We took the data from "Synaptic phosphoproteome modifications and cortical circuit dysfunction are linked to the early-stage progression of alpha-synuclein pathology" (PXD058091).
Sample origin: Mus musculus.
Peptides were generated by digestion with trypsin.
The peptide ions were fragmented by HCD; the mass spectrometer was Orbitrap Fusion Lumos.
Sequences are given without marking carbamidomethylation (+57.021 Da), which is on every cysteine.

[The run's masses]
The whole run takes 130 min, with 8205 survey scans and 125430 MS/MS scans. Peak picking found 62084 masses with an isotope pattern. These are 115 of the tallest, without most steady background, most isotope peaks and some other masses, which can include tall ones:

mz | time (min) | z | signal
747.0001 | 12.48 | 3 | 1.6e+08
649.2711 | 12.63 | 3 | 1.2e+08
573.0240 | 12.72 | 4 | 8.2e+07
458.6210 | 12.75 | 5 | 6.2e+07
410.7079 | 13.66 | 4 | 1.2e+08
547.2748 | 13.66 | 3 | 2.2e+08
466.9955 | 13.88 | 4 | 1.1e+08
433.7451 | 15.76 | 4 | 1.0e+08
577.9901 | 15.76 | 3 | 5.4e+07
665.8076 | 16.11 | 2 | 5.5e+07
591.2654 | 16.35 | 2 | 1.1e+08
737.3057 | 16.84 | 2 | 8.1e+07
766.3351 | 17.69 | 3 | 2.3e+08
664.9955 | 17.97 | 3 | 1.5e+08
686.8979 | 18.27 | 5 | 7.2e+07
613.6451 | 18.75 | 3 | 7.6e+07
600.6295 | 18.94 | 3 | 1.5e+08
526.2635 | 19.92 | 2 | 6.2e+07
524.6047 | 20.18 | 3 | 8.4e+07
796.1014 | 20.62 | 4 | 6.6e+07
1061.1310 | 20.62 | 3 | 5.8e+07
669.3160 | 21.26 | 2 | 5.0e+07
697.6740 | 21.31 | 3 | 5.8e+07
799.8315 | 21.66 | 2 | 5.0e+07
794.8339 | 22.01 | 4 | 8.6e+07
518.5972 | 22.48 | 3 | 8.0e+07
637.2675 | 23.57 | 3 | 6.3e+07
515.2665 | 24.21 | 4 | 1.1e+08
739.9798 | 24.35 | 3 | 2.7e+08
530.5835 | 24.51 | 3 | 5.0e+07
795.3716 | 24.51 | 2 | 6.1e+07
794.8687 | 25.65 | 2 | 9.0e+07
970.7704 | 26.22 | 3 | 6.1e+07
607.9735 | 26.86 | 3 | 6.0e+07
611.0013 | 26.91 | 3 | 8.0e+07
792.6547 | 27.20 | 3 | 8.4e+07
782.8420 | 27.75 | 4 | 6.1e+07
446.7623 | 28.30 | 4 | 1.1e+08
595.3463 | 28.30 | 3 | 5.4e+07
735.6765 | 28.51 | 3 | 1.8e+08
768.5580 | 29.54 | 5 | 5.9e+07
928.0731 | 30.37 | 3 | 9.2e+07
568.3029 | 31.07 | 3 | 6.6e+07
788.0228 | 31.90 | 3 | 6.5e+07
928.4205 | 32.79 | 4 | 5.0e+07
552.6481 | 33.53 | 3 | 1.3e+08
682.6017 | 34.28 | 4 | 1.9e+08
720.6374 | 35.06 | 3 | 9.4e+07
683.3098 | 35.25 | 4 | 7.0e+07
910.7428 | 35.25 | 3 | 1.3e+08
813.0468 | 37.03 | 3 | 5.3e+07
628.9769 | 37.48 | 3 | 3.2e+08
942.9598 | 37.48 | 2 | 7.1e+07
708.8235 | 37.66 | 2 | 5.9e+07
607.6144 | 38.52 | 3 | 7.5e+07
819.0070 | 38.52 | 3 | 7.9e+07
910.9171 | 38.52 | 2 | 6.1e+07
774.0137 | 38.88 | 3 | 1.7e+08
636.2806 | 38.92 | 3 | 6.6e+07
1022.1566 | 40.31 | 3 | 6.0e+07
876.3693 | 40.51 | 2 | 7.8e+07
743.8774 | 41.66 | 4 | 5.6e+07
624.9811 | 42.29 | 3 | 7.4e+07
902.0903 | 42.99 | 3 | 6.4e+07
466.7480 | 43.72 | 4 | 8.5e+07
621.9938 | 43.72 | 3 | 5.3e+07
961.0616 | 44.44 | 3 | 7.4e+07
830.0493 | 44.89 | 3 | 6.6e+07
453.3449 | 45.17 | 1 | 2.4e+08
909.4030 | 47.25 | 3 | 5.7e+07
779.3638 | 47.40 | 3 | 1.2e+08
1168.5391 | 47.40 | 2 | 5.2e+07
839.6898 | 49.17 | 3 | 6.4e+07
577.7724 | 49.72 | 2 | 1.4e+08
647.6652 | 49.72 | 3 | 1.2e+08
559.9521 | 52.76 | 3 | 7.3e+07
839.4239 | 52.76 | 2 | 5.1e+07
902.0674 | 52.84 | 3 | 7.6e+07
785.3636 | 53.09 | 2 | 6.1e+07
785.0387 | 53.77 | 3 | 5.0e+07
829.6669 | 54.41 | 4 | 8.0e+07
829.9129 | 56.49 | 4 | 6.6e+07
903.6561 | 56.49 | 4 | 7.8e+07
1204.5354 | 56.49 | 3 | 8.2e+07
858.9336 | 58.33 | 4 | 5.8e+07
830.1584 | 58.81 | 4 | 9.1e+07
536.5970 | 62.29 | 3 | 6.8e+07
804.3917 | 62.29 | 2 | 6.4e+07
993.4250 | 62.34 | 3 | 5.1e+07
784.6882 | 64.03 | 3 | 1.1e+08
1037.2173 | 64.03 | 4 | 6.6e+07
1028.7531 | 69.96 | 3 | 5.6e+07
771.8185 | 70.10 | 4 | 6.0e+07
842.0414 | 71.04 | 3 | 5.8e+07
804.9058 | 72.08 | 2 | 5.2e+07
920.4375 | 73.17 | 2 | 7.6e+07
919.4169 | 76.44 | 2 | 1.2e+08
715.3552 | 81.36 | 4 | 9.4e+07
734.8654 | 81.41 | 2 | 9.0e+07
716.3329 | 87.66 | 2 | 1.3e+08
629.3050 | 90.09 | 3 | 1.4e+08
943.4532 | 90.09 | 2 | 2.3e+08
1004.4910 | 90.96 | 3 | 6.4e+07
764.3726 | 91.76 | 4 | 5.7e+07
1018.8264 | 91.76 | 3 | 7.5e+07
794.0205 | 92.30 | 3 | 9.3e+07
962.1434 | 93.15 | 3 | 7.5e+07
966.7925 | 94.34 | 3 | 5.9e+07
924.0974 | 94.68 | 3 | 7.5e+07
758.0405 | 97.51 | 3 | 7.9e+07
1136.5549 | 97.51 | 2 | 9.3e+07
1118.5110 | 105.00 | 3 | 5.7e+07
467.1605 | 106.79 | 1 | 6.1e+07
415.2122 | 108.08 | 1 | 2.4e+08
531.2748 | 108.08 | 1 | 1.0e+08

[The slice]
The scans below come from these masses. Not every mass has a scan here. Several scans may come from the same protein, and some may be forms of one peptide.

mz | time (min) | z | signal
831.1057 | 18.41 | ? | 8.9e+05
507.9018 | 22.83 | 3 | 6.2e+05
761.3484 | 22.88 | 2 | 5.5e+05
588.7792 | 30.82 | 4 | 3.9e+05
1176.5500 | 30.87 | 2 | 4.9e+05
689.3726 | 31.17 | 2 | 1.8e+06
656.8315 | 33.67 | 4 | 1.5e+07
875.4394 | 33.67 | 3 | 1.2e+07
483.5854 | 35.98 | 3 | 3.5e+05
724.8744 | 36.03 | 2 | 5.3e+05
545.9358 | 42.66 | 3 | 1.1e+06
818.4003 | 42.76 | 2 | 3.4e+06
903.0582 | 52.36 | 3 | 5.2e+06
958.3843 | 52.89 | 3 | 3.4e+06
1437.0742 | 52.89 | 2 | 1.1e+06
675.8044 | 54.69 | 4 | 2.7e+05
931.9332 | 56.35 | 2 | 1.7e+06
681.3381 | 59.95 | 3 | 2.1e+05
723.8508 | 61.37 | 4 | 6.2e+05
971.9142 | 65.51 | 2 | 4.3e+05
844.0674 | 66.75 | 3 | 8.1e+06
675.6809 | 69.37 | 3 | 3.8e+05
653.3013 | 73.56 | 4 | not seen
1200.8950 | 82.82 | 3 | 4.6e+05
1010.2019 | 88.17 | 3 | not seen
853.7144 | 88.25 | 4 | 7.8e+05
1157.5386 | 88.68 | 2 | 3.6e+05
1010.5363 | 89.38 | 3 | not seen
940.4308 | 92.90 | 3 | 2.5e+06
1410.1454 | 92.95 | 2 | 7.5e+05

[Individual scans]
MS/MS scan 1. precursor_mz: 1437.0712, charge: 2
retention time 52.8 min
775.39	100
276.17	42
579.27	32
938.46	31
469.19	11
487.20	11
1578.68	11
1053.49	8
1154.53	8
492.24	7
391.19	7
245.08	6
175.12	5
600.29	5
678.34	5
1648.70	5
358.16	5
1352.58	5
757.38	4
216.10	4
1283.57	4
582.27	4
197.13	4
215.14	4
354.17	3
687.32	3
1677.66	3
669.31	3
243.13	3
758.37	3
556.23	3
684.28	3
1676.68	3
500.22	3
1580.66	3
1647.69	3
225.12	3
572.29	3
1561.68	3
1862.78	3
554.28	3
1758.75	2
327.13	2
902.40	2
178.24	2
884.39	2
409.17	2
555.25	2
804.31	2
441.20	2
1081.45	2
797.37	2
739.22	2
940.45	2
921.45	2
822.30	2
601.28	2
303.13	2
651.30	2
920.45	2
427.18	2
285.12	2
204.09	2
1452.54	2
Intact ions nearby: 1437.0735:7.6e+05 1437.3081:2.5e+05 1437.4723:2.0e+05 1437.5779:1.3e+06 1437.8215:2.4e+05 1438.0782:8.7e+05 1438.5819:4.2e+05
Proposed sequence: EIEDLSQSQS(+79.97)PES(+79.97)ETDYPVSTDTR (highly likely); or EIEDLSQS(+79.97)QSPES(+79.97)ETDYPVSTDTR (less likely)
Too few site-determining ions to place the modification firmly.
From: Neurobeachin (Nbea, Q9EPN1)
Ions assigned under the best match: 775.39 y7 | 276.17 y2 | 579.27 y5 | 938.46 y8 | 469.19 b4-H2O | 487.20 b4 | 1578.68 y14-H3PO4 | 1053.49 y9 | 1154.53 y10 | 492.24 y4 | 391.19 y3 | 245.08 internal ED | 175.12 y1 | 600.29 b5 | 678.34 y6 | 358.16 internal IED | 1352.58 y12-H3PO4 | 757.38 y7-H2O | 216.10 internal SQ | 1283.57 y11 | 582.27 b5-H2O | 197.13 internal PV | 215.14 a2 | 354.17 b3-H2O | 687.32 b6 | 669.31 b6-H2O | 243.13 b2 | 758.37 y7-NH3 | 1676.68 y14 | 225.12 b2-H2O | 572.29 a5 | 902.40 b8 | 884.39 b8-H2O | 797.37 b7-H2O | 739.22 internal PES(+79.97)ETD | 921.45 y8-H2O iso1 | 601.28 internal PVSTDT | 303.13 internal SQS | 920.45 y8-H2O | 285.12 internal SQS-H2O

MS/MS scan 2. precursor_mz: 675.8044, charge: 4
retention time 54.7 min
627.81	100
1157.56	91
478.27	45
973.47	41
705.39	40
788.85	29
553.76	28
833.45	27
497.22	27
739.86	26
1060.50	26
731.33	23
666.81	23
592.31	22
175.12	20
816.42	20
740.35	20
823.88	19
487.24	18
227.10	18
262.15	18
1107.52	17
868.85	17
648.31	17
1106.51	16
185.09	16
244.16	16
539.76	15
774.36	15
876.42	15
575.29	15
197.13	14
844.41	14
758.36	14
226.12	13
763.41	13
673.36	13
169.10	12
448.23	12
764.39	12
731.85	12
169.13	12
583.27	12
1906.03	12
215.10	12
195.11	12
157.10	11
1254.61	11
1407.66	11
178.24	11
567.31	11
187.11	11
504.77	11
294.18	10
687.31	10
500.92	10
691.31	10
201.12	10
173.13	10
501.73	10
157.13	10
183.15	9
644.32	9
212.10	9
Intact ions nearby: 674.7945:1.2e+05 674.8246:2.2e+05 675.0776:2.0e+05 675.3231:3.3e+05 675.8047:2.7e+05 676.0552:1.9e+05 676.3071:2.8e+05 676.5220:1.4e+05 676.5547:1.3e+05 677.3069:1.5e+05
Proposed sequence: ERRQS(+79.97)QQLPEEDCMQLNPSFK (almost certain)
From: Inactive phospholipid phosphatase 7 (Plpp7, Q91WB2)
Ions assigned: 478.27 y4 | 705.39 y6 | 788.85 b12(2+) | 553.76 b8(2+) | 833.45 y7 | 497.22 b7(2+) | 739.86 b12-H3PO4(2+) | 731.33 b11(2+) | 666.81 b10(2+) | 592.31 y5 | 816.42 y7-NH3 | 1107.52 b8 iso1 | 868.85 b13(2+) | 1106.51 b8 | 575.29 y5-NH3 | 448.23 b7-H3PO4(2+) | 504.77 b8-H3PO4(2+) | 294.18 y2

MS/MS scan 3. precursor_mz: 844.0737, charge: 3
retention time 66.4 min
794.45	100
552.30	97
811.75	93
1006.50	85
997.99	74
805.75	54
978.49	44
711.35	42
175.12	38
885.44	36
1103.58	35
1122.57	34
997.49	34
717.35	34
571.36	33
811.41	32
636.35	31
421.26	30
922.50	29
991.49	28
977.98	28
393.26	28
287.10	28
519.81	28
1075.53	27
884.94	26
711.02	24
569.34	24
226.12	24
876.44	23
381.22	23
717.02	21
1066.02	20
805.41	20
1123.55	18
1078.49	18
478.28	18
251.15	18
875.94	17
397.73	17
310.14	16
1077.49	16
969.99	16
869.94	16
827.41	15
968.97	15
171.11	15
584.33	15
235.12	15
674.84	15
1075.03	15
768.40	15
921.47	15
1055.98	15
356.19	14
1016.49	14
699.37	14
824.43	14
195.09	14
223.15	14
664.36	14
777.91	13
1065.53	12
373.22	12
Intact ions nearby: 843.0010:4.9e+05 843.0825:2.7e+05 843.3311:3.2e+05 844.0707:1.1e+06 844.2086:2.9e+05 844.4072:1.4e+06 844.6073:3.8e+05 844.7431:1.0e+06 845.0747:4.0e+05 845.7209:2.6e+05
Proposed sequence: GLLHGWS(+79.97)QSSTEEVPRDVVPTR (about even); or GLLHGWSQSS(+79.97)TEEVPRDVVPTR (less likely); or GLLHGWSQS(+79.97)STEEVPRDVVPTR (less likely)
Too few site-determining ions to place the modification firmly.
From: Sorbin and SH3 domain-containing protein 2 (Sorbs2, Q3UTJ2)
Ions assigned under the best match: 1006.50 y18-H3PO4(2+) | 978.49 y17-H3PO4(2+) iso1 | 175.12 y1 | 885.44 y16-H3PO4(2+) iso1 | 571.36 y5 | 811.41 precursor-H3PO4(3+) | 421.26 b4 | 922.50 y8-NH3 | 977.98 y17-H3PO4(2+) | 393.26 a4 | 519.81 y9(2+) | 1075.53 y19-H3PO4(2+) iso1 | 884.94 y16-H3PO4(2+) | 478.28 b5 | 171.11 b2 | 584.33 y10(2+) | 1075.03 y19-H3PO4(2+) | 356.19 y3-NH3 | 699.37 y12(2+) | 664.36 b6 | 373.22 y3

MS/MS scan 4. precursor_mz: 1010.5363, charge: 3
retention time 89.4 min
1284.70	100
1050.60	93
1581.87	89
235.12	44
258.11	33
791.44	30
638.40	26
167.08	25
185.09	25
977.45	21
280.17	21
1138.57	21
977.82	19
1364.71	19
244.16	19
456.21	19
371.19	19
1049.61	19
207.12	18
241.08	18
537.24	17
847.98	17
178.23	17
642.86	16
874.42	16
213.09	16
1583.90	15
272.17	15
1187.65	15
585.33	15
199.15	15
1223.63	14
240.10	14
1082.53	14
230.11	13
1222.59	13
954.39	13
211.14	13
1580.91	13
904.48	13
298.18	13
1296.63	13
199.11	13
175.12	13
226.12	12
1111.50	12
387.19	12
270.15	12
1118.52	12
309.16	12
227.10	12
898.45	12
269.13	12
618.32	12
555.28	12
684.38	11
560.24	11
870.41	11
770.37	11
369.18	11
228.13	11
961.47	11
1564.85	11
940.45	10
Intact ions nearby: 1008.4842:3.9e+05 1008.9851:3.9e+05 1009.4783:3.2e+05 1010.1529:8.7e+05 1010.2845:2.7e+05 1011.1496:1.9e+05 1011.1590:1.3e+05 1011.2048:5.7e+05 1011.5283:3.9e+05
Proposed sequence: QEINSPTS(+79.97)TVVVIPSIPHPSLN(+0.98)HGLLAK (more likely than not)
From: Neurobeachin (Nbea, Q9EPN1), if the peptide is right
Ions assigned: 1284.70 y12 | 1050.60 y10 | 1581.87 y15 | 235.12 internal PH | 258.11 b2 | 791.44 y15(2+) | 638.40 y6 | 167.08 internal SP-H2O | 185.09 internal SP | 280.17 internal IPS-H2O | 1138.57 b11-H3PO4 | 371.19 b3 | 207.12 internal PH-CO | 241.08 b2-NH3 | 847.98 y16(2+) | 1187.65 y11 | 585.33 y11-H2O(2+) | 199.15 internal VV | 240.10 b2-H2O | 1082.53 b20(2+) | 230.11 a2 | 211.14 internal IP | 298.18 internal IPS | 199.11 internal PT | 770.37 b7 | 228.13 internal IN | 1564.85 y15-NH3

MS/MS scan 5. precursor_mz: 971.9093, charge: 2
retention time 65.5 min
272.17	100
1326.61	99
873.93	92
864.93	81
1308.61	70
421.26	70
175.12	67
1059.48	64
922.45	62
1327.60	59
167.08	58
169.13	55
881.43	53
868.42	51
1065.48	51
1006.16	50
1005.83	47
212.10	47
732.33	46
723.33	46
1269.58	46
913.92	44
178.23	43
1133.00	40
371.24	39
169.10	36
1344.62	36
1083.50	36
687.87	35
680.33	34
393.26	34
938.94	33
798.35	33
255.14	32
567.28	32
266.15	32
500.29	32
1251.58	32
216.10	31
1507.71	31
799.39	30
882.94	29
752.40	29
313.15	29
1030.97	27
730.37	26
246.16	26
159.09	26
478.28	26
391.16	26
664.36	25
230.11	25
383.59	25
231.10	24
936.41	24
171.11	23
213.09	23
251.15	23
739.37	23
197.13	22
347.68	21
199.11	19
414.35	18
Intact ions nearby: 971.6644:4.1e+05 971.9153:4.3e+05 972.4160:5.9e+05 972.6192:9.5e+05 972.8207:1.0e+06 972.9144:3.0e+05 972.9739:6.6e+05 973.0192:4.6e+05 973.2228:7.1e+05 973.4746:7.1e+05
Proposed sequence: GLLHGWS(+79.97)QSS(+79.97)TEEVPR (about even); or GLLHGWSQS(+79.97)S(+79.97)TEEVPR (about even); or GLLHGWS(+79.97)QS(+79.97)STEEVPR (less likely)
Too few site-determining ions to place the modification firmly.
From: Sorbin and SH3 domain-containing protein 2 (Sorbs2, Q3UTJ2)
Ions assigned under the best match: 272.17 y2 | 421.26 b4 | 175.12 y1 | 371.24 y3 | 393.26 a4 | 255.14 y2-NH3 | 500.29 y4 | 730.37 y6 | 159.09 imm. W | 478.28 b5 | 664.36 b6 | 171.11 b2

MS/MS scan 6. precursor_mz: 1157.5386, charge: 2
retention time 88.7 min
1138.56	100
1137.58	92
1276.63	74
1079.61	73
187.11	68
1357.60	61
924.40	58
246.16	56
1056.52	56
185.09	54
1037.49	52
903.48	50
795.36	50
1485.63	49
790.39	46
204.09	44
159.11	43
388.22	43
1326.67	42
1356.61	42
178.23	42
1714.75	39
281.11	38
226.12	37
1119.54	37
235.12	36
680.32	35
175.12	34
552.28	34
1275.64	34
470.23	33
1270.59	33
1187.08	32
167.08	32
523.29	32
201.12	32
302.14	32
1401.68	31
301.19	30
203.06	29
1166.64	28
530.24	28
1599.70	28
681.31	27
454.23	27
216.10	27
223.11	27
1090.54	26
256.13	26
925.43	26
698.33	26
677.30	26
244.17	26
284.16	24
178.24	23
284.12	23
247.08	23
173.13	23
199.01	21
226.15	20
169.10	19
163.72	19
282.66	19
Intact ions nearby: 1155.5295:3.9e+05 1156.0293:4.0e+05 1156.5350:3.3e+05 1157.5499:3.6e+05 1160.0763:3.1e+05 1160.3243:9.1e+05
Proposed sequence: SVVDSLDIESMTIEDEYSGPK (almost certain)
From: Serine/threonine-protein phosphatase 5 (Ppp5c, Q60676)
Ions assigned: 187.11 b2 | 1357.60 y12 iso1 | 924.40 y8 | 1037.49 y9 | 795.36 y7 | 1485.63 y13 | 159.11 a2 | 388.22 y4 | 1356.61 y12 | 680.32 y6 | 470.23 b5-H2O | 302.14 internal VDS | 301.19 y3 | 698.33 b7-H2O | 244.17 y2 | 284.16 y3-NH3 | 226.15 y2-H2O | 169.10 b2-H2O

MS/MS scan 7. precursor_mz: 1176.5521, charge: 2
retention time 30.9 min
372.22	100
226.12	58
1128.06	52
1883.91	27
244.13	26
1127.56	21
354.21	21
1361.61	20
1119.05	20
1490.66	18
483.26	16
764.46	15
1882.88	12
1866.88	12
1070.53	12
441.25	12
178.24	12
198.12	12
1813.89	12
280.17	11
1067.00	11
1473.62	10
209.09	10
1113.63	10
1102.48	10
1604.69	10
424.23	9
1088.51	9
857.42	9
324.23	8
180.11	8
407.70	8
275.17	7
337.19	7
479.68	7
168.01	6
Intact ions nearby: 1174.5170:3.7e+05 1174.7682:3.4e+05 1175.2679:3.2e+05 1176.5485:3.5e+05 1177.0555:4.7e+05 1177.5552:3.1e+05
Proposed sequence: DKKS(+79.97)PLIESTANMENNQPQK (almost certain)
From: Protein phosphatase 1 regulatory subunit 12A (Ppp1r12a, Q9DBR7)
Ions assigned: 372.22 b3 | 226.12 b2-H2O | 1128.06 precursor-H3PO4(2+) iso1 | 244.13 b2 | 1127.56 precursor-H3PO4(2+) | 354.21 b3-H2O | 1361.61 y12 | 1119.05 y19(2+) | 1490.66 y13 | 483.26 y4-NH3 | 764.46 b7-H3PO4 | 1882.88 b17-H3PO4 | 441.25 b4-H3PO4 | 1813.89 y16 | 1473.62 y13-NH3 | 857.42 y7 | 275.17 y2

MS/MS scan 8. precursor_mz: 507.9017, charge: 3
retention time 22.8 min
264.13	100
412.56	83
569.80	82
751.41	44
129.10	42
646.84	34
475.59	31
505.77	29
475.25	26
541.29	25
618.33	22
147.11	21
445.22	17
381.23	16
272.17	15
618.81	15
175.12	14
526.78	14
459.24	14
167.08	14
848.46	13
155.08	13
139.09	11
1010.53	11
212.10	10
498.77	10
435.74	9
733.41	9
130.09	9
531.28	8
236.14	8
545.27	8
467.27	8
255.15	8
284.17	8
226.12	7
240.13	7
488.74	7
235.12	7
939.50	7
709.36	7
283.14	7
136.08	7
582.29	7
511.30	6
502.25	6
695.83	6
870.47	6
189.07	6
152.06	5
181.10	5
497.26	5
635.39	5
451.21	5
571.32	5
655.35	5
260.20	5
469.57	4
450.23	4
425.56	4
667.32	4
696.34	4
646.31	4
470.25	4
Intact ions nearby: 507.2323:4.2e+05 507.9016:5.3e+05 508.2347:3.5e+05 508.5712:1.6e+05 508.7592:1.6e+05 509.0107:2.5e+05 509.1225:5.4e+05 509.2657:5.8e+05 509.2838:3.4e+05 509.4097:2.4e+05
Proposed sequence: MGPGAAS(+79.97)GGERPNLK (almost certain)
From: Ras-related protein Rab-1B (Rab1b, Q9D1G1)
Ions assigned: 569.80 y12-H3PO4(2+) | 129.10 y1-H2O | 646.84 y14-H3PO4(2+) | 505.77 y10-H3PO4(2+) | 541.29 y11-H3PO4(2+) | 618.33 y13-H3PO4(2+) | 147.11 y1 | 1010.53 y10-H3PO4 | 212.10 internal GPG | 435.74 y8(2+) | 130.09 y1-NH3 | 226.12 internal PGA | 939.50 y9-H3PO4 | 283.14 internal GPGA | 695.83 y14(2+) | 870.47 y8 | 189.07 b2 | 260.20 y2 | 667.32 y13(2+) | 470.25 y9-H3PO4(2+)

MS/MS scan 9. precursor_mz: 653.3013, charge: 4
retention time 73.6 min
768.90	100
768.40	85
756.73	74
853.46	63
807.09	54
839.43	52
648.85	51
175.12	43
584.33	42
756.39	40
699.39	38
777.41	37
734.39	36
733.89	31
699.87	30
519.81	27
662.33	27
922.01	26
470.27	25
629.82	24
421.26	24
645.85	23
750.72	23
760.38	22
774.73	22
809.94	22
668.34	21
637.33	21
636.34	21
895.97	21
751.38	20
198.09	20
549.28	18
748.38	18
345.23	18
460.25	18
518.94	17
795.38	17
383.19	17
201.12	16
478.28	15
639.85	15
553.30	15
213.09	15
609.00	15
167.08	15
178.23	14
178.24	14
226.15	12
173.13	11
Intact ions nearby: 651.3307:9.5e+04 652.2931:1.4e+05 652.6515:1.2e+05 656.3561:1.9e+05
Proposed sequence: GLLHGWS(+79.97)QSS(+79.97)TEEVPRDVVPTR (about even); or GLLHGWSQS(+79.97)S(+79.97)TEEVPRDVVPTR (less likely); or GLLHGWS(+79.97)QS(+79.97)STEEVPRDVVPTR (less likely); or GLLHGWS(+79.97)QSST(+79.97)EEVPRDVVPTR (less likely)
Too few site-determining ions to place the modification firmly.
From: Sorbin and SH3 domain-containing protein 2 (Sorbs2, Q3UTJ2)
Ions assigned under the best match: 648.85 y11(2+) | 175.12 y1 | 584.33 y10(2+) | 699.39 y12(2+) | 777.41 y14-H3PO4(2+) | 734.39 y13-H3PO4(2+) iso1 | 733.89 y13-H3PO4(2+) | 519.81 y9(2+) | 470.27 y8(2+) | 421.26 b4 | 478.28 b5 | 639.85 y11-H2O(2+)

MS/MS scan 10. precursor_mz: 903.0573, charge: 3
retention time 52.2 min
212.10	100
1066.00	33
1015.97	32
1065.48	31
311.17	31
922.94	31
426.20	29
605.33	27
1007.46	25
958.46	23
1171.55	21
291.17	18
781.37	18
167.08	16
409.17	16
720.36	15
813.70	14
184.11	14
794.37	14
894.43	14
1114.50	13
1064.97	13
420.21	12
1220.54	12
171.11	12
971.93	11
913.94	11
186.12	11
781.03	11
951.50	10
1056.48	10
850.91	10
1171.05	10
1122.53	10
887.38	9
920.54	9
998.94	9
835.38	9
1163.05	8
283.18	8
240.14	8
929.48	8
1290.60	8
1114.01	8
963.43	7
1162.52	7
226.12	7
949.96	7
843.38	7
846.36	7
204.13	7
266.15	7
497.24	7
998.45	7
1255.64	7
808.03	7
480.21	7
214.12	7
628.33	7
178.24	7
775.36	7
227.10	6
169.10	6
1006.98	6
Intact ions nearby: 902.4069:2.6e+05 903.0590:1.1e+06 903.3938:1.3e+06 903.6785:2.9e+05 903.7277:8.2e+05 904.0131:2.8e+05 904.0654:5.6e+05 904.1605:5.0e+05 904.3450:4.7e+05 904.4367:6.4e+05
Proposed sequence: AVPNVDAGSIIS(+79.97)DTERS(+79.97)DDGKESGK (about even); or AVPNVDAGSIIS(+79.97)DT(+79.97)ERSDDGKESGK (less likely); or AVPNVDAGS(+79.97)IISDTERS(+79.97)DDGKESGK (less likely); or AVPNVDAGS(+79.97)IISDT(+79.97)ERSDDGKESGK (less likely)
Too few site-determining ions to place the modification firmly.
From: Neurobeachin (Nbea, Q9EPN1)
Ions assigned under the best match: 311.17 internal VPN | 426.20 internal PNVD | 605.33 y6 | 1007.46 y19-H3PO4(2+) | 291.17 y3 | 720.36 y7 | 794.37 b9-NH3 | 1114.50 y21-H3PO4(2+) | 1064.97 y20-H3PO4(2+) | 420.21 y4 | 171.11 b2 | 971.93 y18-H3PO4(2+) | 186.12 y2-H2O | 835.38 y8 | 1290.60 y12-H3PO4 | 204.13 y2 | 497.24 internal PNVDA

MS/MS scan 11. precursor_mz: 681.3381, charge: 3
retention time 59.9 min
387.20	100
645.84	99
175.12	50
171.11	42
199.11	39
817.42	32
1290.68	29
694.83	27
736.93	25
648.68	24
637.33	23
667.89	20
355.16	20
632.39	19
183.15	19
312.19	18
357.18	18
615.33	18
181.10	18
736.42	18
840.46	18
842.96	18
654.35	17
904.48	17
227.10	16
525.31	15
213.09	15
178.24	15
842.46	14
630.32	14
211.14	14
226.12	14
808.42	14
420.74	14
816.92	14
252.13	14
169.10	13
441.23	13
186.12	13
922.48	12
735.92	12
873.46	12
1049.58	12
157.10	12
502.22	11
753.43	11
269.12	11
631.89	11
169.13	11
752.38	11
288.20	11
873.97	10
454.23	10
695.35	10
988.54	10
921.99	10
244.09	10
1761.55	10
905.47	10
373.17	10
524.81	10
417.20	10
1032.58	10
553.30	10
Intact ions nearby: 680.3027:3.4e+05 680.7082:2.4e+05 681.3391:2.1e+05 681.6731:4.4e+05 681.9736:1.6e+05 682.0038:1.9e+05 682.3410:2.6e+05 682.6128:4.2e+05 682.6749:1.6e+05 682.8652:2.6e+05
Proposed sequence: TPLENVPGNLS(+79.97)PIKDPDR (almost certain)
From: Neurobeachin (Nbea, Q9EPN1)
Ions assigned: 387.20 y3 | 645.84 y12-H3PO4(2+) | 175.12 y1 | 171.11 a2 | 199.11 b2 | 1290.68 y12-H3PO4 | 694.83 y12(2+) | 648.68 precursor-H3PO4(3+) | 637.33 b6-NH3 | 183.15 internal PL-CO | 312.19 b3 | 357.18 internal LEN | 181.10 b2-H2O | 840.46 y7 | 654.35 b6 | 213.09 internal DP | 630.32 y5 | 211.14 internal PL | 808.42 b8 | 420.74 y7(2+) | 816.92 y15-H3PO4(2+) | 441.23 b4 | 922.48 b9 | 873.46 y16-H3PO4(2+) | 502.22 y4 | 269.12 internal PGN | 752.38 y14-H3PO4(2+) | 454.23 internal PLEN | 921.99 y17-H3PO4(2+) | 244.09 internal EN | 553.30 internal PLENV

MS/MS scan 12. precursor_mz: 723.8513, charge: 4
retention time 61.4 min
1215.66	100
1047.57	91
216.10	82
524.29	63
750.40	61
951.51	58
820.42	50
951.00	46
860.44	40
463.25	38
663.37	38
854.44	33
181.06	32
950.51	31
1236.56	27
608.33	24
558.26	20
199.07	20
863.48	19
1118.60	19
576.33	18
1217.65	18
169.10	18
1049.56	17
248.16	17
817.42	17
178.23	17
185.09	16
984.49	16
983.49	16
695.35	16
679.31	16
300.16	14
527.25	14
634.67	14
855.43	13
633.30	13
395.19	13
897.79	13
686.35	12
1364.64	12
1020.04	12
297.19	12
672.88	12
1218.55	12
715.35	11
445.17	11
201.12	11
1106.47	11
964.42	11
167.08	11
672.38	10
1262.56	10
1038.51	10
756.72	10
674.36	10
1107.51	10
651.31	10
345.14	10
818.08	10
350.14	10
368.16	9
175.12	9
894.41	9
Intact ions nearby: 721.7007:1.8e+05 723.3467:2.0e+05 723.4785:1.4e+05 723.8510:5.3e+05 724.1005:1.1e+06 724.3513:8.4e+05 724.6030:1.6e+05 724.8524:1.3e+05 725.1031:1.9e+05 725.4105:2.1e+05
Proposed sequence: SQES(+79.97)LTEHPSEMLKPAPSISSISQTK (more likely than not); or SQESLT(+79.97)EHPSEMLKPAPSISSISQTK (less likely)
Too few site-determining ions to place the modification firmly.
From: Neurobeachin (Nbea, Q9EPN1)
Ions assigned under the best match: 1215.66 y12 | 1047.57 y10 | 216.10 b2 | 524.29 y10(2+) | 750.40 y7 | 951.51 y18(2+) iso1 | 951.00 y18(2+) | 463.25 y4 | 663.37 y6 | 950.51 y9 | 608.33 y12(2+) | 558.26 internal PSEML | 199.07 b2-NH3 | 863.48 y8 | 1118.60 y11 | 576.33 y5 | 169.10 internal PA | 248.16 y2 | 185.09 internal PS | 527.25 b5-H3PO4 | 686.35 internal PSEMLK | 1364.64 b25-H2O(2+) | 297.19 internal KPA | 672.88 y13(2+) iso1 | 445.17 internal PSEM | 201.12 internal SI | 167.08 internal PS-H2O | 672.38 y13(2+) | 756.72 y21(3+) | 345.14 b3 | 368.16 internal TEH

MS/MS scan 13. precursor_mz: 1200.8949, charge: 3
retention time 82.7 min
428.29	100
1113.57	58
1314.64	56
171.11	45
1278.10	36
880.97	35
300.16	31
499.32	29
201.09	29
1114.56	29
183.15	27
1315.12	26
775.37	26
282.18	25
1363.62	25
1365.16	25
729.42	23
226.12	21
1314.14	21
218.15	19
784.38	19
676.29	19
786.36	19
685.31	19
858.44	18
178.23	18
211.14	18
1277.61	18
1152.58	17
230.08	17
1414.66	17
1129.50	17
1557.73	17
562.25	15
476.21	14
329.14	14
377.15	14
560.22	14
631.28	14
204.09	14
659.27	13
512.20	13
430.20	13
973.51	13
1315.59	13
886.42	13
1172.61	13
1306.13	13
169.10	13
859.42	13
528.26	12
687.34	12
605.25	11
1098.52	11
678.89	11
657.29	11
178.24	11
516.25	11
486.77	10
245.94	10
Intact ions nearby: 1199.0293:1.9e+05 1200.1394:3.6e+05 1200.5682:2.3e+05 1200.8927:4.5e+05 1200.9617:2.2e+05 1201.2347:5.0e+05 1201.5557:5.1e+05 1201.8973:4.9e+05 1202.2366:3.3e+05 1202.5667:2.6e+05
Proposed sequence: VAEFN(+0.98)NVTPLSEEEVT(+79.97)SVKDMSPSAETEAPLAK (about even); or VAEFNN(+0.98)VTPLSEEEVT(+79.97)SVKDMSPSAETEAPLAK (less likely); or VAEFNNVTPLSEEEVTSVKDMS(+79.97)PSAETEAPLAK isolated at M+1 (less likely)
From: Microtubule-associated protein 4 (Map4, P27546)
Ions assigned under the best match: 428.29 y4 | 1113.57 y11 | 1314.64 y13-NH3 | 171.11 b2 | 300.16 b3 | 499.32 y5 | 201.09 internal AE | 183.15 internal PL-CO | 775.37 b7 | 282.18 internal APL | 729.42 y7 | 1314.14 y25-H3PO4(2+) | 218.15 y2 | 676.29 b6 | 685.31 internal PLSEEE | 211.14 internal PL | 230.08 internal N(+0.98)N | 1557.73 y15-NH3 | 562.25 b5 | 476.21 internal FN(+0.98)NV | 329.14 internal N(+0.98)NV | 377.15 internal FN(+0.98)N | 659.27 b6-NH3 | 169.10 internal AP

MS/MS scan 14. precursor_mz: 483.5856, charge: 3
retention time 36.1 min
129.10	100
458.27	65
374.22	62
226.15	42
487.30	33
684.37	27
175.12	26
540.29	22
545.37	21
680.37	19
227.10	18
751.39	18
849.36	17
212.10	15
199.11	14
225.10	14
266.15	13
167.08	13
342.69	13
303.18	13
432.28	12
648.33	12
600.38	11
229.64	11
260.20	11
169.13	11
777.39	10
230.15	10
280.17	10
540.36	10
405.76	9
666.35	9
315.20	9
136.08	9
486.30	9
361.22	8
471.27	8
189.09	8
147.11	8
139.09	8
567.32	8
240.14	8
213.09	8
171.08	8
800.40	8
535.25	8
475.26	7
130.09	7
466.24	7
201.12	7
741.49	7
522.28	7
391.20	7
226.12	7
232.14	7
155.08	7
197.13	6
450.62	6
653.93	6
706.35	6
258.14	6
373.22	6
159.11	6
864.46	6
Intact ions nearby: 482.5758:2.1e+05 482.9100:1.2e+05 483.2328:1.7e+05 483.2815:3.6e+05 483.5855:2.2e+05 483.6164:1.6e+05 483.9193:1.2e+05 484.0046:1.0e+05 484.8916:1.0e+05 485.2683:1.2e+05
Proposed sequence: RVQSS(+79.97)PNLLAAGR (almost certain)
From: Sorbin and SH3 domain-containing protein 2 (Sorbs2, Q3UTJ2)
Ions assigned: 374.22 y4 | 487.30 y5 | 175.12 y1 | 540.29 b5-H3PO4 | 751.39 b7-H3PO4 | 849.36 b7 | 303.18 y3 | 600.38 y6 | 471.27 b4 | 232.14 y2 | 864.46 b8-H3PO4

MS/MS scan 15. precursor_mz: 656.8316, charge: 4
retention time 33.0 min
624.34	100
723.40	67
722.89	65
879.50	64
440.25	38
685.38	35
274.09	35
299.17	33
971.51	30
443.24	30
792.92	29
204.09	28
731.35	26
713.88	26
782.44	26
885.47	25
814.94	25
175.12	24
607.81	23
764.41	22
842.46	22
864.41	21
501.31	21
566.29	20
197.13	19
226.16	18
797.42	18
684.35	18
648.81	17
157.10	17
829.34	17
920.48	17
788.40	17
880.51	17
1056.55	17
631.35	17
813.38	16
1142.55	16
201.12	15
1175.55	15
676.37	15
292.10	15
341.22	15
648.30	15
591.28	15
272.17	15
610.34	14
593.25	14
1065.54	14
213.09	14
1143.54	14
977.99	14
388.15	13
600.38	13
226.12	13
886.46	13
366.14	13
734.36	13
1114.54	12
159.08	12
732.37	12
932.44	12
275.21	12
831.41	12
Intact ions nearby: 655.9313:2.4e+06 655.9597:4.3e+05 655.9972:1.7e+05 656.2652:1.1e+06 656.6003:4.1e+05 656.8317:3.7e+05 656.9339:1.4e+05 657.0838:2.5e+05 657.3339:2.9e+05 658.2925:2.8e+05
Proposed sequence: AAVGVTGNDITT(+79.97)PPNKEPPPSPEKK (highly likely)
From: Microtubule-associated protein 4 (Map4, P27546)
Ions assigned: 723.40 y13(2+) iso1 | 722.89 y13(2+) | 879.50 y8 | 440.25 y8(2+) | 299.17 b4 | 713.88 y13-H2O(2+) | 782.44 y7 | 814.94 y15-H3PO4(2+) | 764.41 y14-H3PO4(2+) | 864.41 b17-H2O(2+) | 501.31 y4 | 566.29 internal PPNKE | 920.48 y16(2+) | 1175.55 b23(2+) | 977.99 y17(2+) | 388.15 internal TGND | 275.21 y2

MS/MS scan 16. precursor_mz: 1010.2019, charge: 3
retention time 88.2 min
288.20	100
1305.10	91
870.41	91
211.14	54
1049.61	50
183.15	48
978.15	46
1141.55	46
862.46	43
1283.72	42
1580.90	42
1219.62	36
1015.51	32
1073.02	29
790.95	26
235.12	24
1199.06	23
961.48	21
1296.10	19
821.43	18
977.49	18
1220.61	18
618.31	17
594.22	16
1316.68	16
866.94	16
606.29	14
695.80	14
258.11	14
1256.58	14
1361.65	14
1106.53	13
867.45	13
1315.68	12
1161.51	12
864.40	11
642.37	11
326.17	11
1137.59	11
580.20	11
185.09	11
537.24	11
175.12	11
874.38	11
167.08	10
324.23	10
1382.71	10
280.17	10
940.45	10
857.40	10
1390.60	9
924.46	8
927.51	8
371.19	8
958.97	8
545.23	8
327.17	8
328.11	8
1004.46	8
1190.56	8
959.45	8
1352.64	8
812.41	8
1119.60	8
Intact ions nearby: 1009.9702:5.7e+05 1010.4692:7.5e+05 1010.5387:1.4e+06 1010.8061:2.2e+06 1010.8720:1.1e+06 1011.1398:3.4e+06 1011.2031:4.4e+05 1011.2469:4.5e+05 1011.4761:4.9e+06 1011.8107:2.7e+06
Proposed sequence: QEINS(+79.97)PTSTVVVIPSIPHPSLNHGLLAK (about even)
From: Neurobeachin (Nbea, Q9EPN1), if the peptide is right
Ions assigned: 1049.61 y10 | 1283.72 y12 | 1580.90 y15 | 790.95 y15(2+) | 258.11 b2 | 642.37 y12(2+) | 371.19 b3

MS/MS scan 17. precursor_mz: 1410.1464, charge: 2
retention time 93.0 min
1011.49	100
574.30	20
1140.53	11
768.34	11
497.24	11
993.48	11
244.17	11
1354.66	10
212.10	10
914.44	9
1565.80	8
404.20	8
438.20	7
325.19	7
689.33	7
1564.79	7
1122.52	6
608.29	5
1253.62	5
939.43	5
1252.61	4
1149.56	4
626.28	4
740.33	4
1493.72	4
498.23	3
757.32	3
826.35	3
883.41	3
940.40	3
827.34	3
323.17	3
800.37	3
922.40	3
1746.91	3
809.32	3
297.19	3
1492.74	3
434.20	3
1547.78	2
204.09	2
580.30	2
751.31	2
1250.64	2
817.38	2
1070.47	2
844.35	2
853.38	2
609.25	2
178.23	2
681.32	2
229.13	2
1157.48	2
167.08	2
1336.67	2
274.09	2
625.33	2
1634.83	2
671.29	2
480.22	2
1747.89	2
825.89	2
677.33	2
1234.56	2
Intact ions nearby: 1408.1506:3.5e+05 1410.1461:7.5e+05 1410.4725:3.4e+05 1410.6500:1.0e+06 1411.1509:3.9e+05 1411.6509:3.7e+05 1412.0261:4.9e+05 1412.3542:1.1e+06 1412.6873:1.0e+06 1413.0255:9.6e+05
Proposed sequence: SMPNLGDEMLSPIT(+79.97)LEPPQN(+0.98)GLCPK (highly likely)
From: Sorbin and SH3 domain-containing protein 2 (Sorbs2, Q3UTJ2)
Ions assigned: 1011.49 y9 | 574.30 y5 | 1140.53 y10 | 497.24 internal PNLGD | 244.17 y2 | 212.10 internal PN | 914.44 y8 | 404.20 y3 | 438.20 internal PPQN(+0.98) | 325.19 internal PNL | 689.33 y6 | 1122.52 y10-H2O | 1253.62 y11 | 626.28 internal PNLGDE | 826.35 b8-H2O | 323.17 internal PPQ | 800.37 y7-NH3 | 1746.91 y16-H3PO4 | 817.38 y7 | 1070.47 b10-H2O | 844.35 b8 | 1336.67 y12-H3PO4

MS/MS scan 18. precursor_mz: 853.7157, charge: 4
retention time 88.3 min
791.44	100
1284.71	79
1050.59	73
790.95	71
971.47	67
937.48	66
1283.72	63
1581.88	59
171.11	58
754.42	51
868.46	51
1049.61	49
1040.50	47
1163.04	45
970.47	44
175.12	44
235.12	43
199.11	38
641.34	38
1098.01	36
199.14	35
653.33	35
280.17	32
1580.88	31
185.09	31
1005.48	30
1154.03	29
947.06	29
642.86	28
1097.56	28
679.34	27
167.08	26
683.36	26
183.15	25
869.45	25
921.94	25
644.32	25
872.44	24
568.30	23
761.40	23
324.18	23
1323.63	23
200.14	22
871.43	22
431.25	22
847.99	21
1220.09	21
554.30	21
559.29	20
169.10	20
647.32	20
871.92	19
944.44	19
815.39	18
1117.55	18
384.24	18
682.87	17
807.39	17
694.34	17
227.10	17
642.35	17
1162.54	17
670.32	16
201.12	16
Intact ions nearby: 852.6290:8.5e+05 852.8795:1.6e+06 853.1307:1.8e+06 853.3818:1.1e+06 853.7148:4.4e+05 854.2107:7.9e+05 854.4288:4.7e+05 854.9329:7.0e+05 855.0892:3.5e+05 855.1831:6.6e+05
Proposed sequence: NIRQEINS(+79.97)PTSTVVVIPSIPHPSLNHGLLAK (highly likely)
From: Neurobeachin (Nbea, Q9EPN1)
Ions assigned: 1284.71 y12 iso1 | 790.95 y15(2+) | 937.48 b8-H3PO4 | 1283.72 y12 | 1581.88 y15 iso1 | 754.42 b6 | 868.46 b7 | 1049.61 y10 | 641.34 b5 | 1580.88 y15 | 568.30 b10-H3PO4(2+) | 761.40 b14-H3PO4(2+) | 200.14 a2 | 384.24 b3 | 642.35 y12(2+) | 201.12 y2-NH3

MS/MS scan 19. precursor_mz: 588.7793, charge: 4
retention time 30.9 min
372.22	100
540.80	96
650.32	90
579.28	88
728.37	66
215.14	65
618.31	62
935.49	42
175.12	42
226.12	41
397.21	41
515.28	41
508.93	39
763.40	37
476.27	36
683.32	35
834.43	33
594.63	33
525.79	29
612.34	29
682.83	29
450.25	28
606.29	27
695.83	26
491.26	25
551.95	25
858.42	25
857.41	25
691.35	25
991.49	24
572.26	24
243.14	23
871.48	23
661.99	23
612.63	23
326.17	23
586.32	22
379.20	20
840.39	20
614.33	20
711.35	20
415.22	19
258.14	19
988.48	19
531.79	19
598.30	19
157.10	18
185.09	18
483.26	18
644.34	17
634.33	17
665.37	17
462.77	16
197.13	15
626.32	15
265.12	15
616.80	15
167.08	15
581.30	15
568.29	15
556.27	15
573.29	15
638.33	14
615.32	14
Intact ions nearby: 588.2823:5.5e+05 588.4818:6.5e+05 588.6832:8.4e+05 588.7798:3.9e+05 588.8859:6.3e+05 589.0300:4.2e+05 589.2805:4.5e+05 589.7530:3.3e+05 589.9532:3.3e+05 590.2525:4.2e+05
Proposed sequence: DKKS(+79.97)PLIESTANMENNQPQK (more likely than not)
From: Protein phosphatase 1 regulatory subunit 12A (Ppp1r12a, Q9DBR7), if the peptide is right
Ions assigned: 372.22 b3 | 728.37 y6 | 226.12 b2-H2O | 682.83 b12(2+) | 858.42 y7 iso1 | 857.41 y7 | 991.49 b8 | 840.39 y7-NH3 | 614.33 y5 | 711.35 y6-NH3 | 258.14 y2-NH3 | 483.26 y4-NH3 | 616.80 b11-H2O(2+)
Likely also present: EITALAPSTM(+15.99)K (2+), giving 243.14 b2 | 415.22 b4 | 579.28 y5 | 650.32 y6 | 763.40 y7 | 935.49 y9

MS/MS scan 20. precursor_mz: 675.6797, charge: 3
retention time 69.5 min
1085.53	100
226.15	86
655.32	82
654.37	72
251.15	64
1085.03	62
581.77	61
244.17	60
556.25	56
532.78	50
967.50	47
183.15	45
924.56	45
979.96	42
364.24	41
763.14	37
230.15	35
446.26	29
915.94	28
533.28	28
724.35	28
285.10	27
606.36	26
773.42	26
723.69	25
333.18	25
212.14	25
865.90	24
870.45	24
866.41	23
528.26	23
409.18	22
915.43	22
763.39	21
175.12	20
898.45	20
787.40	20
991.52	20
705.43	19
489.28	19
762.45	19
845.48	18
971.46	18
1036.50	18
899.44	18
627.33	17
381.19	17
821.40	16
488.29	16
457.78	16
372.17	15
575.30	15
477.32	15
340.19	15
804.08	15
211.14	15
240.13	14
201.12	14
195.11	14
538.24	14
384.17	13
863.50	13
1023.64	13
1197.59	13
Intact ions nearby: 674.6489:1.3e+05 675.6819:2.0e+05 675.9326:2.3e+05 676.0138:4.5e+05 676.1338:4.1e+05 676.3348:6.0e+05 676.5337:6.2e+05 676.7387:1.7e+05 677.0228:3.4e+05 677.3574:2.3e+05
Proposed sequence: LHIIEVGTPPT(+79.97)GNQPFPK (almost certain)
From: Clathrin heavy chain 1 (Cltc, Q68FD5)
Ions assigned: 226.15 y2-H2O | 251.15 b2 | 581.77 y10(2+) | 244.17 y2 | 532.78 y10-H3PO4(2+) | 967.50 y9-H3PO4 | 364.24 b3 | 606.36 b5 | 870.45 y8-H3PO4 | 787.40 y7 | 705.43 b6 | 762.45 b7 | 845.48 b8-H2O | 488.29 y4 | 477.32 b4 | 863.50 b8

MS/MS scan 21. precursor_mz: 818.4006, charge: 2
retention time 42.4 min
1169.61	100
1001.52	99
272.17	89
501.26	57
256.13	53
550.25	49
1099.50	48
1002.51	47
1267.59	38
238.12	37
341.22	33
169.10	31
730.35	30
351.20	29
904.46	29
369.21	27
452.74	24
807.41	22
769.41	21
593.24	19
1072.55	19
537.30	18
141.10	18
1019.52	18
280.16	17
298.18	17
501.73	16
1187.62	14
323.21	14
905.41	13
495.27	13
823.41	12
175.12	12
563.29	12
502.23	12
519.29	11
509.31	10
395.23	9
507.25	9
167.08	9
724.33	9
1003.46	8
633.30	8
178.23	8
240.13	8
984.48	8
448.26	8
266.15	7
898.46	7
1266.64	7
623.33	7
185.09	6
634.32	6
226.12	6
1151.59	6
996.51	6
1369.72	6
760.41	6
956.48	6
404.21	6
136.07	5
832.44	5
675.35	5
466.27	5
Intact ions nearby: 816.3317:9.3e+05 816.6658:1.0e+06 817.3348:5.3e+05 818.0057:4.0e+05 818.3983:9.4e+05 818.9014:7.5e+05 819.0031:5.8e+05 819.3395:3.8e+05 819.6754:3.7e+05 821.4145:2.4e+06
Proposed sequence: APSLPAPPPSGAPGS(+79.97)PR (almost certain)
From: Ankyrin repeat domain 34A (Ankrd34a, B2RW11)
Ions assigned: 1169.61 y13-H3PO4 | 1001.52 y11-H3PO4 | 272.17 y2 | 501.26 y11-H3PO4(2+) | 256.13 b3 | 550.25 y11(2+) | 1099.50 y11 | 1267.59 y13 | 238.12 b3-H2O | 341.22 a4 | 169.10 b2 | 351.20 b4-H2O | 904.46 y10-H3PO4 | 369.21 b4 | 452.74 y10-H3PO4(2+) | 807.41 y9-H3PO4 | 769.41 precursor-H3PO4(2+) | 593.24 y5 | 1072.55 y12-H3PO4 | 537.30 b6 | 141.10 a2 | 280.16 internal PSL-H2O | 298.18 internal PSL | 501.73 y10(2+) | 495.27 y5-H3PO4 | 175.12 y1 | 519.29 b6-H2O | 509.31 a6 | 395.23 internal PSLP | 507.25 internal PPPSGA | 167.08 internal PS-H2O | 448.26 b5-H2O | 266.15 internal PAP | 1266.64 b15-H3PO4 | 623.33 y7-H3PO4 | 185.09 internal PS | 226.12 internal GAP | 1369.72 y15-H3PO4 | 404.21 y9-H3PO4(2+) | 466.27 b5

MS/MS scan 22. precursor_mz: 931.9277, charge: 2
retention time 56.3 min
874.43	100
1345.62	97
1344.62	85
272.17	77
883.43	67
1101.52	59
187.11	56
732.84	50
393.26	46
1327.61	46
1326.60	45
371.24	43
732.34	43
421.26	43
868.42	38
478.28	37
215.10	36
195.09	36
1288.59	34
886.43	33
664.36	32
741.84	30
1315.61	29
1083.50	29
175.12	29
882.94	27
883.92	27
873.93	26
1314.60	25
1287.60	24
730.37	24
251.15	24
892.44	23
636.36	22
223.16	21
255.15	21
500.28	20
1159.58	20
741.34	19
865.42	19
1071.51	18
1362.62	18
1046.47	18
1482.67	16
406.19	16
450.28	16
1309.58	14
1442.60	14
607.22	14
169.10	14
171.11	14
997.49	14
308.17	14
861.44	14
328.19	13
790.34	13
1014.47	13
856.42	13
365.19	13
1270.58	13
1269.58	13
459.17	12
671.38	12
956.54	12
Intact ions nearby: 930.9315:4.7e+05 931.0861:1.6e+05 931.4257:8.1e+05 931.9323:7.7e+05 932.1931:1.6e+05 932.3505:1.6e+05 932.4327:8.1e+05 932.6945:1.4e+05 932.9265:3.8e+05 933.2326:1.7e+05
Proposed sequence: GLLHGWSQSS(+79.97)TEEVPR (more likely than not); or GLLHGWSQS(+79.97)STEEVPR (less likely)
Too few site-determining ions to place the modification firmly.
From: Sorbin and SH3 domain-containing protein 2 (Sorbs2, Q3UTJ2)
Ions assigned under the best match: 1345.62 y12-H3PO4 iso1 | 1344.62 y12-H3PO4 | 272.17 y2 | 1101.52 y10-H3PO4 | 393.26 a4 | 371.24 y3 | 421.26 b4 | 478.28 b5 | 886.43 y8-H3PO4 | 664.36 b6 | 741.84 y13-H3PO4(2+) iso1 | 175.12 y1 | 882.94 precursor-H3PO4(2+) | 1287.60 y11-H3PO4 | 730.37 y6 | 636.36 a6 | 255.15 y2-NH3 | 500.28 y4 | 741.34 y13-H3PO4(2+) | 450.28 a5 | 1442.60 y12 | 171.11 b2 | 308.17 internal LHG | 861.44 b8-H2O

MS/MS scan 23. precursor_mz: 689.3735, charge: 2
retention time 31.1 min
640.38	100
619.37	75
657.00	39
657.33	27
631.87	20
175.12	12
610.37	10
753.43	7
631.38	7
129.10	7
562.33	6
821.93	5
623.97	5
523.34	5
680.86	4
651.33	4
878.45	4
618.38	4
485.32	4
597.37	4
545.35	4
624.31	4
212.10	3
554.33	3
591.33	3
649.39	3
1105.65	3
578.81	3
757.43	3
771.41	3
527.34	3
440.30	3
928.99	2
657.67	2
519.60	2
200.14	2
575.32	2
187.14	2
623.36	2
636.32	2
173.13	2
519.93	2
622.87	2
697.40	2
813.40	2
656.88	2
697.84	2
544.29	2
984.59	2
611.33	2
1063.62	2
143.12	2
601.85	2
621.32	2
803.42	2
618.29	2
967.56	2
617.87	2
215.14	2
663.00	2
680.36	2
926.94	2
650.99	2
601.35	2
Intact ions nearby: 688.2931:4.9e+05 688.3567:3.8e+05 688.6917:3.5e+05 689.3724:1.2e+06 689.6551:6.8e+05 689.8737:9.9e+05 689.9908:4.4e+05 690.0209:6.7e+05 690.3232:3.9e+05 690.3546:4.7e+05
Proposed sequence: GILRT(+79.97)PDTIRR (more likely than not); or GILRTPDT(+79.97)IRR (less likely)
Too few site-determining ions to place the modification firmly.
From: Clathrin heavy chain 1 (Cltc, Q68FD5)
Ions assigned under the best match: 640.38 precursor-H3PO4(2+) | 175.12 y1 | 523.34 b5-H3PO4 | 680.86 precursor-NH3(2+) | 545.35 y4 | 1105.65 b10-H3PO4 | 757.43 y6 | 527.34 y4-H2O | 440.30 b4 | 143.12 a2 | 621.32 b5 | 680.36 precursor-H2O(2+)

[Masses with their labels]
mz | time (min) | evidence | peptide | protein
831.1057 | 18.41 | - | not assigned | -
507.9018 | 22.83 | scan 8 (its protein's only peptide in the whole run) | MGPGAAS(+79.97)GGERPNLK | Rab1b (rests on one peptide)
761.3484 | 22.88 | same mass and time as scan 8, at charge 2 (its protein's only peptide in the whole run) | MGPGAAS(+79.97)GGERPNLK | Rab1b (rests on one peptide)
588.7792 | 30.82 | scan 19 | DKKS(+79.97)PLIESTANMENNQPQK (uncertain) | Ppp1r12a, if the peptide is right
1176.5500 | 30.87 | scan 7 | DKKS(+79.97)PLIESTANMENNQPQK | Ppp1r12a
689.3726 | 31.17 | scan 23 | GILRT(+79.97)PDTIRR (site uncertain) | Cltc
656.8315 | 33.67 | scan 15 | AAVGVTGNDITT(+79.97)PPNKEPPPSPEKK | Map4
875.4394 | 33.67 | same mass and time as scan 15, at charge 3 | AAVGVTGNDITT(+79.97)PPNKEPPPSPEKK | Map4
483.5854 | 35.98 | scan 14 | RVQSS(+79.97)PNLLAAGR | Sorbs2
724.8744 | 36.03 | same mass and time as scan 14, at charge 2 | RVQSS(+79.97)PNLLAAGR | Sorbs2
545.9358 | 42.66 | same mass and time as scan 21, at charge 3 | APSLPAPPPSGAPGS(+79.97)PR | Ankrd34a
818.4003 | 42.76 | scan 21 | APSLPAPPPSGAPGS(+79.97)PR | Ankrd34a
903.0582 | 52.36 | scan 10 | AVPNVDAGSIIS(+79.97)DTERS(+79.97)DDGKESGK (site uncertain) | Nbea
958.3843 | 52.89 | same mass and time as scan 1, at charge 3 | EIEDLSQSQS(+79.97)PES(+79.97)ETDYPVSTDTR (site uncertain) | Nbea
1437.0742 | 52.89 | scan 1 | EIEDLSQSQS(+79.97)PES(+79.97)ETDYPVSTDTR (site uncertain) | Nbea
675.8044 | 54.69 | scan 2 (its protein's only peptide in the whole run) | ERRQS(+79.97)QQLPEEDCMQLNPSFK | Plpp7 (rests on one peptide)
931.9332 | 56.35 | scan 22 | GLLHGWSQSS(+79.97)TEEVPR (site uncertain) | Sorbs2
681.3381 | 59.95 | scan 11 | TPLENVPGNLS(+79.97)PIKDPDR | Nbea
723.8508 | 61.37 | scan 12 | SQES(+79.97)LTEHPSEMLKPAPSISSISQTK (site uncertain) | Nbea
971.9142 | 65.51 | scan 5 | GLLHGWS(+79.97)QSS(+79.97)TEEVPR (site uncertain) | Sorbs2
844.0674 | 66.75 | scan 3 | GLLHGWS(+79.97)QSSTEEVPRDVVPTR (site uncertain) | Sorbs2
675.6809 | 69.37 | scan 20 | LHIIEVGTPPT(+79.97)GNQPFPK | Cltc
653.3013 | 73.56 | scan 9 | GLLHGWS(+79.97)QSS(+79.97)TEEVPRDVVPTR (site uncertain) | Sorbs2
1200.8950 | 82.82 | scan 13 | VAEFN(+0.98)NVTPLSEEEVT(+79.97)SVKDMSPSAETEAPLAK (modification uncertain) | Map4
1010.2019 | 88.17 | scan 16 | QEINS(+79.97)PTSTVVVIPSIPHPSLNHGLLAK (uncertain) | Nbea, if the peptide is right
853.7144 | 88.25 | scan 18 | NIRQEINS(+79.97)PTSTVVVIPSIPHPSLNHGLLAK | Nbea
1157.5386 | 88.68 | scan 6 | SVVDSLDIESMTIEDEYSGPK | Ppp5c
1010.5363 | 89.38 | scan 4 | QEINSPTS(+79.97)TVVVIPSIPHPSLN(+0.98)HGLLAK (uncertain) | Nbea, if the peptide is right
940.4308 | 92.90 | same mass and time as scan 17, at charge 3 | SMPNLGDEMLSPIT(+79.97)LEPPQN(+0.98)GLCPK | Sorbs2
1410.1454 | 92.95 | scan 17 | SMPNLGDEMLSPIT(+79.97)LEPPQN(+0.98)GLCPK | Sorbs2

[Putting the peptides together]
- Scans 1, 10, 11, 12 and 18: 5 peptides of Neurobeachin (Nbea, Q9EPN1). These scans cover residues 992-1015, 1241-1265, 1509-1526, 1589-1619 and 1704-1729 of its 2936 residues. Scans 4 and 16 may belong here too.
- Scans 3, 5, 9, 14, 17 and 22: 4 peptides of Sorbin and SH3 domain-containing protein 2 (Sorbs2, Q3UTJ2). These scans cover residues 24-36, 568-589 and 602-626 of its 1180 residues.
- Scans 13 and 15: 2 peptides of Microtubule-associated protein 4 (Map4, P27546). These scans cover residues 496-528 and 647-671 of its 1125 residues.
- Scans 20 and 23: 2 peptides of Clathrin heavy chain 1 (Cltc, Q68FD5). These scans cover residues 228-245 and 390-400 of its 1675 residues.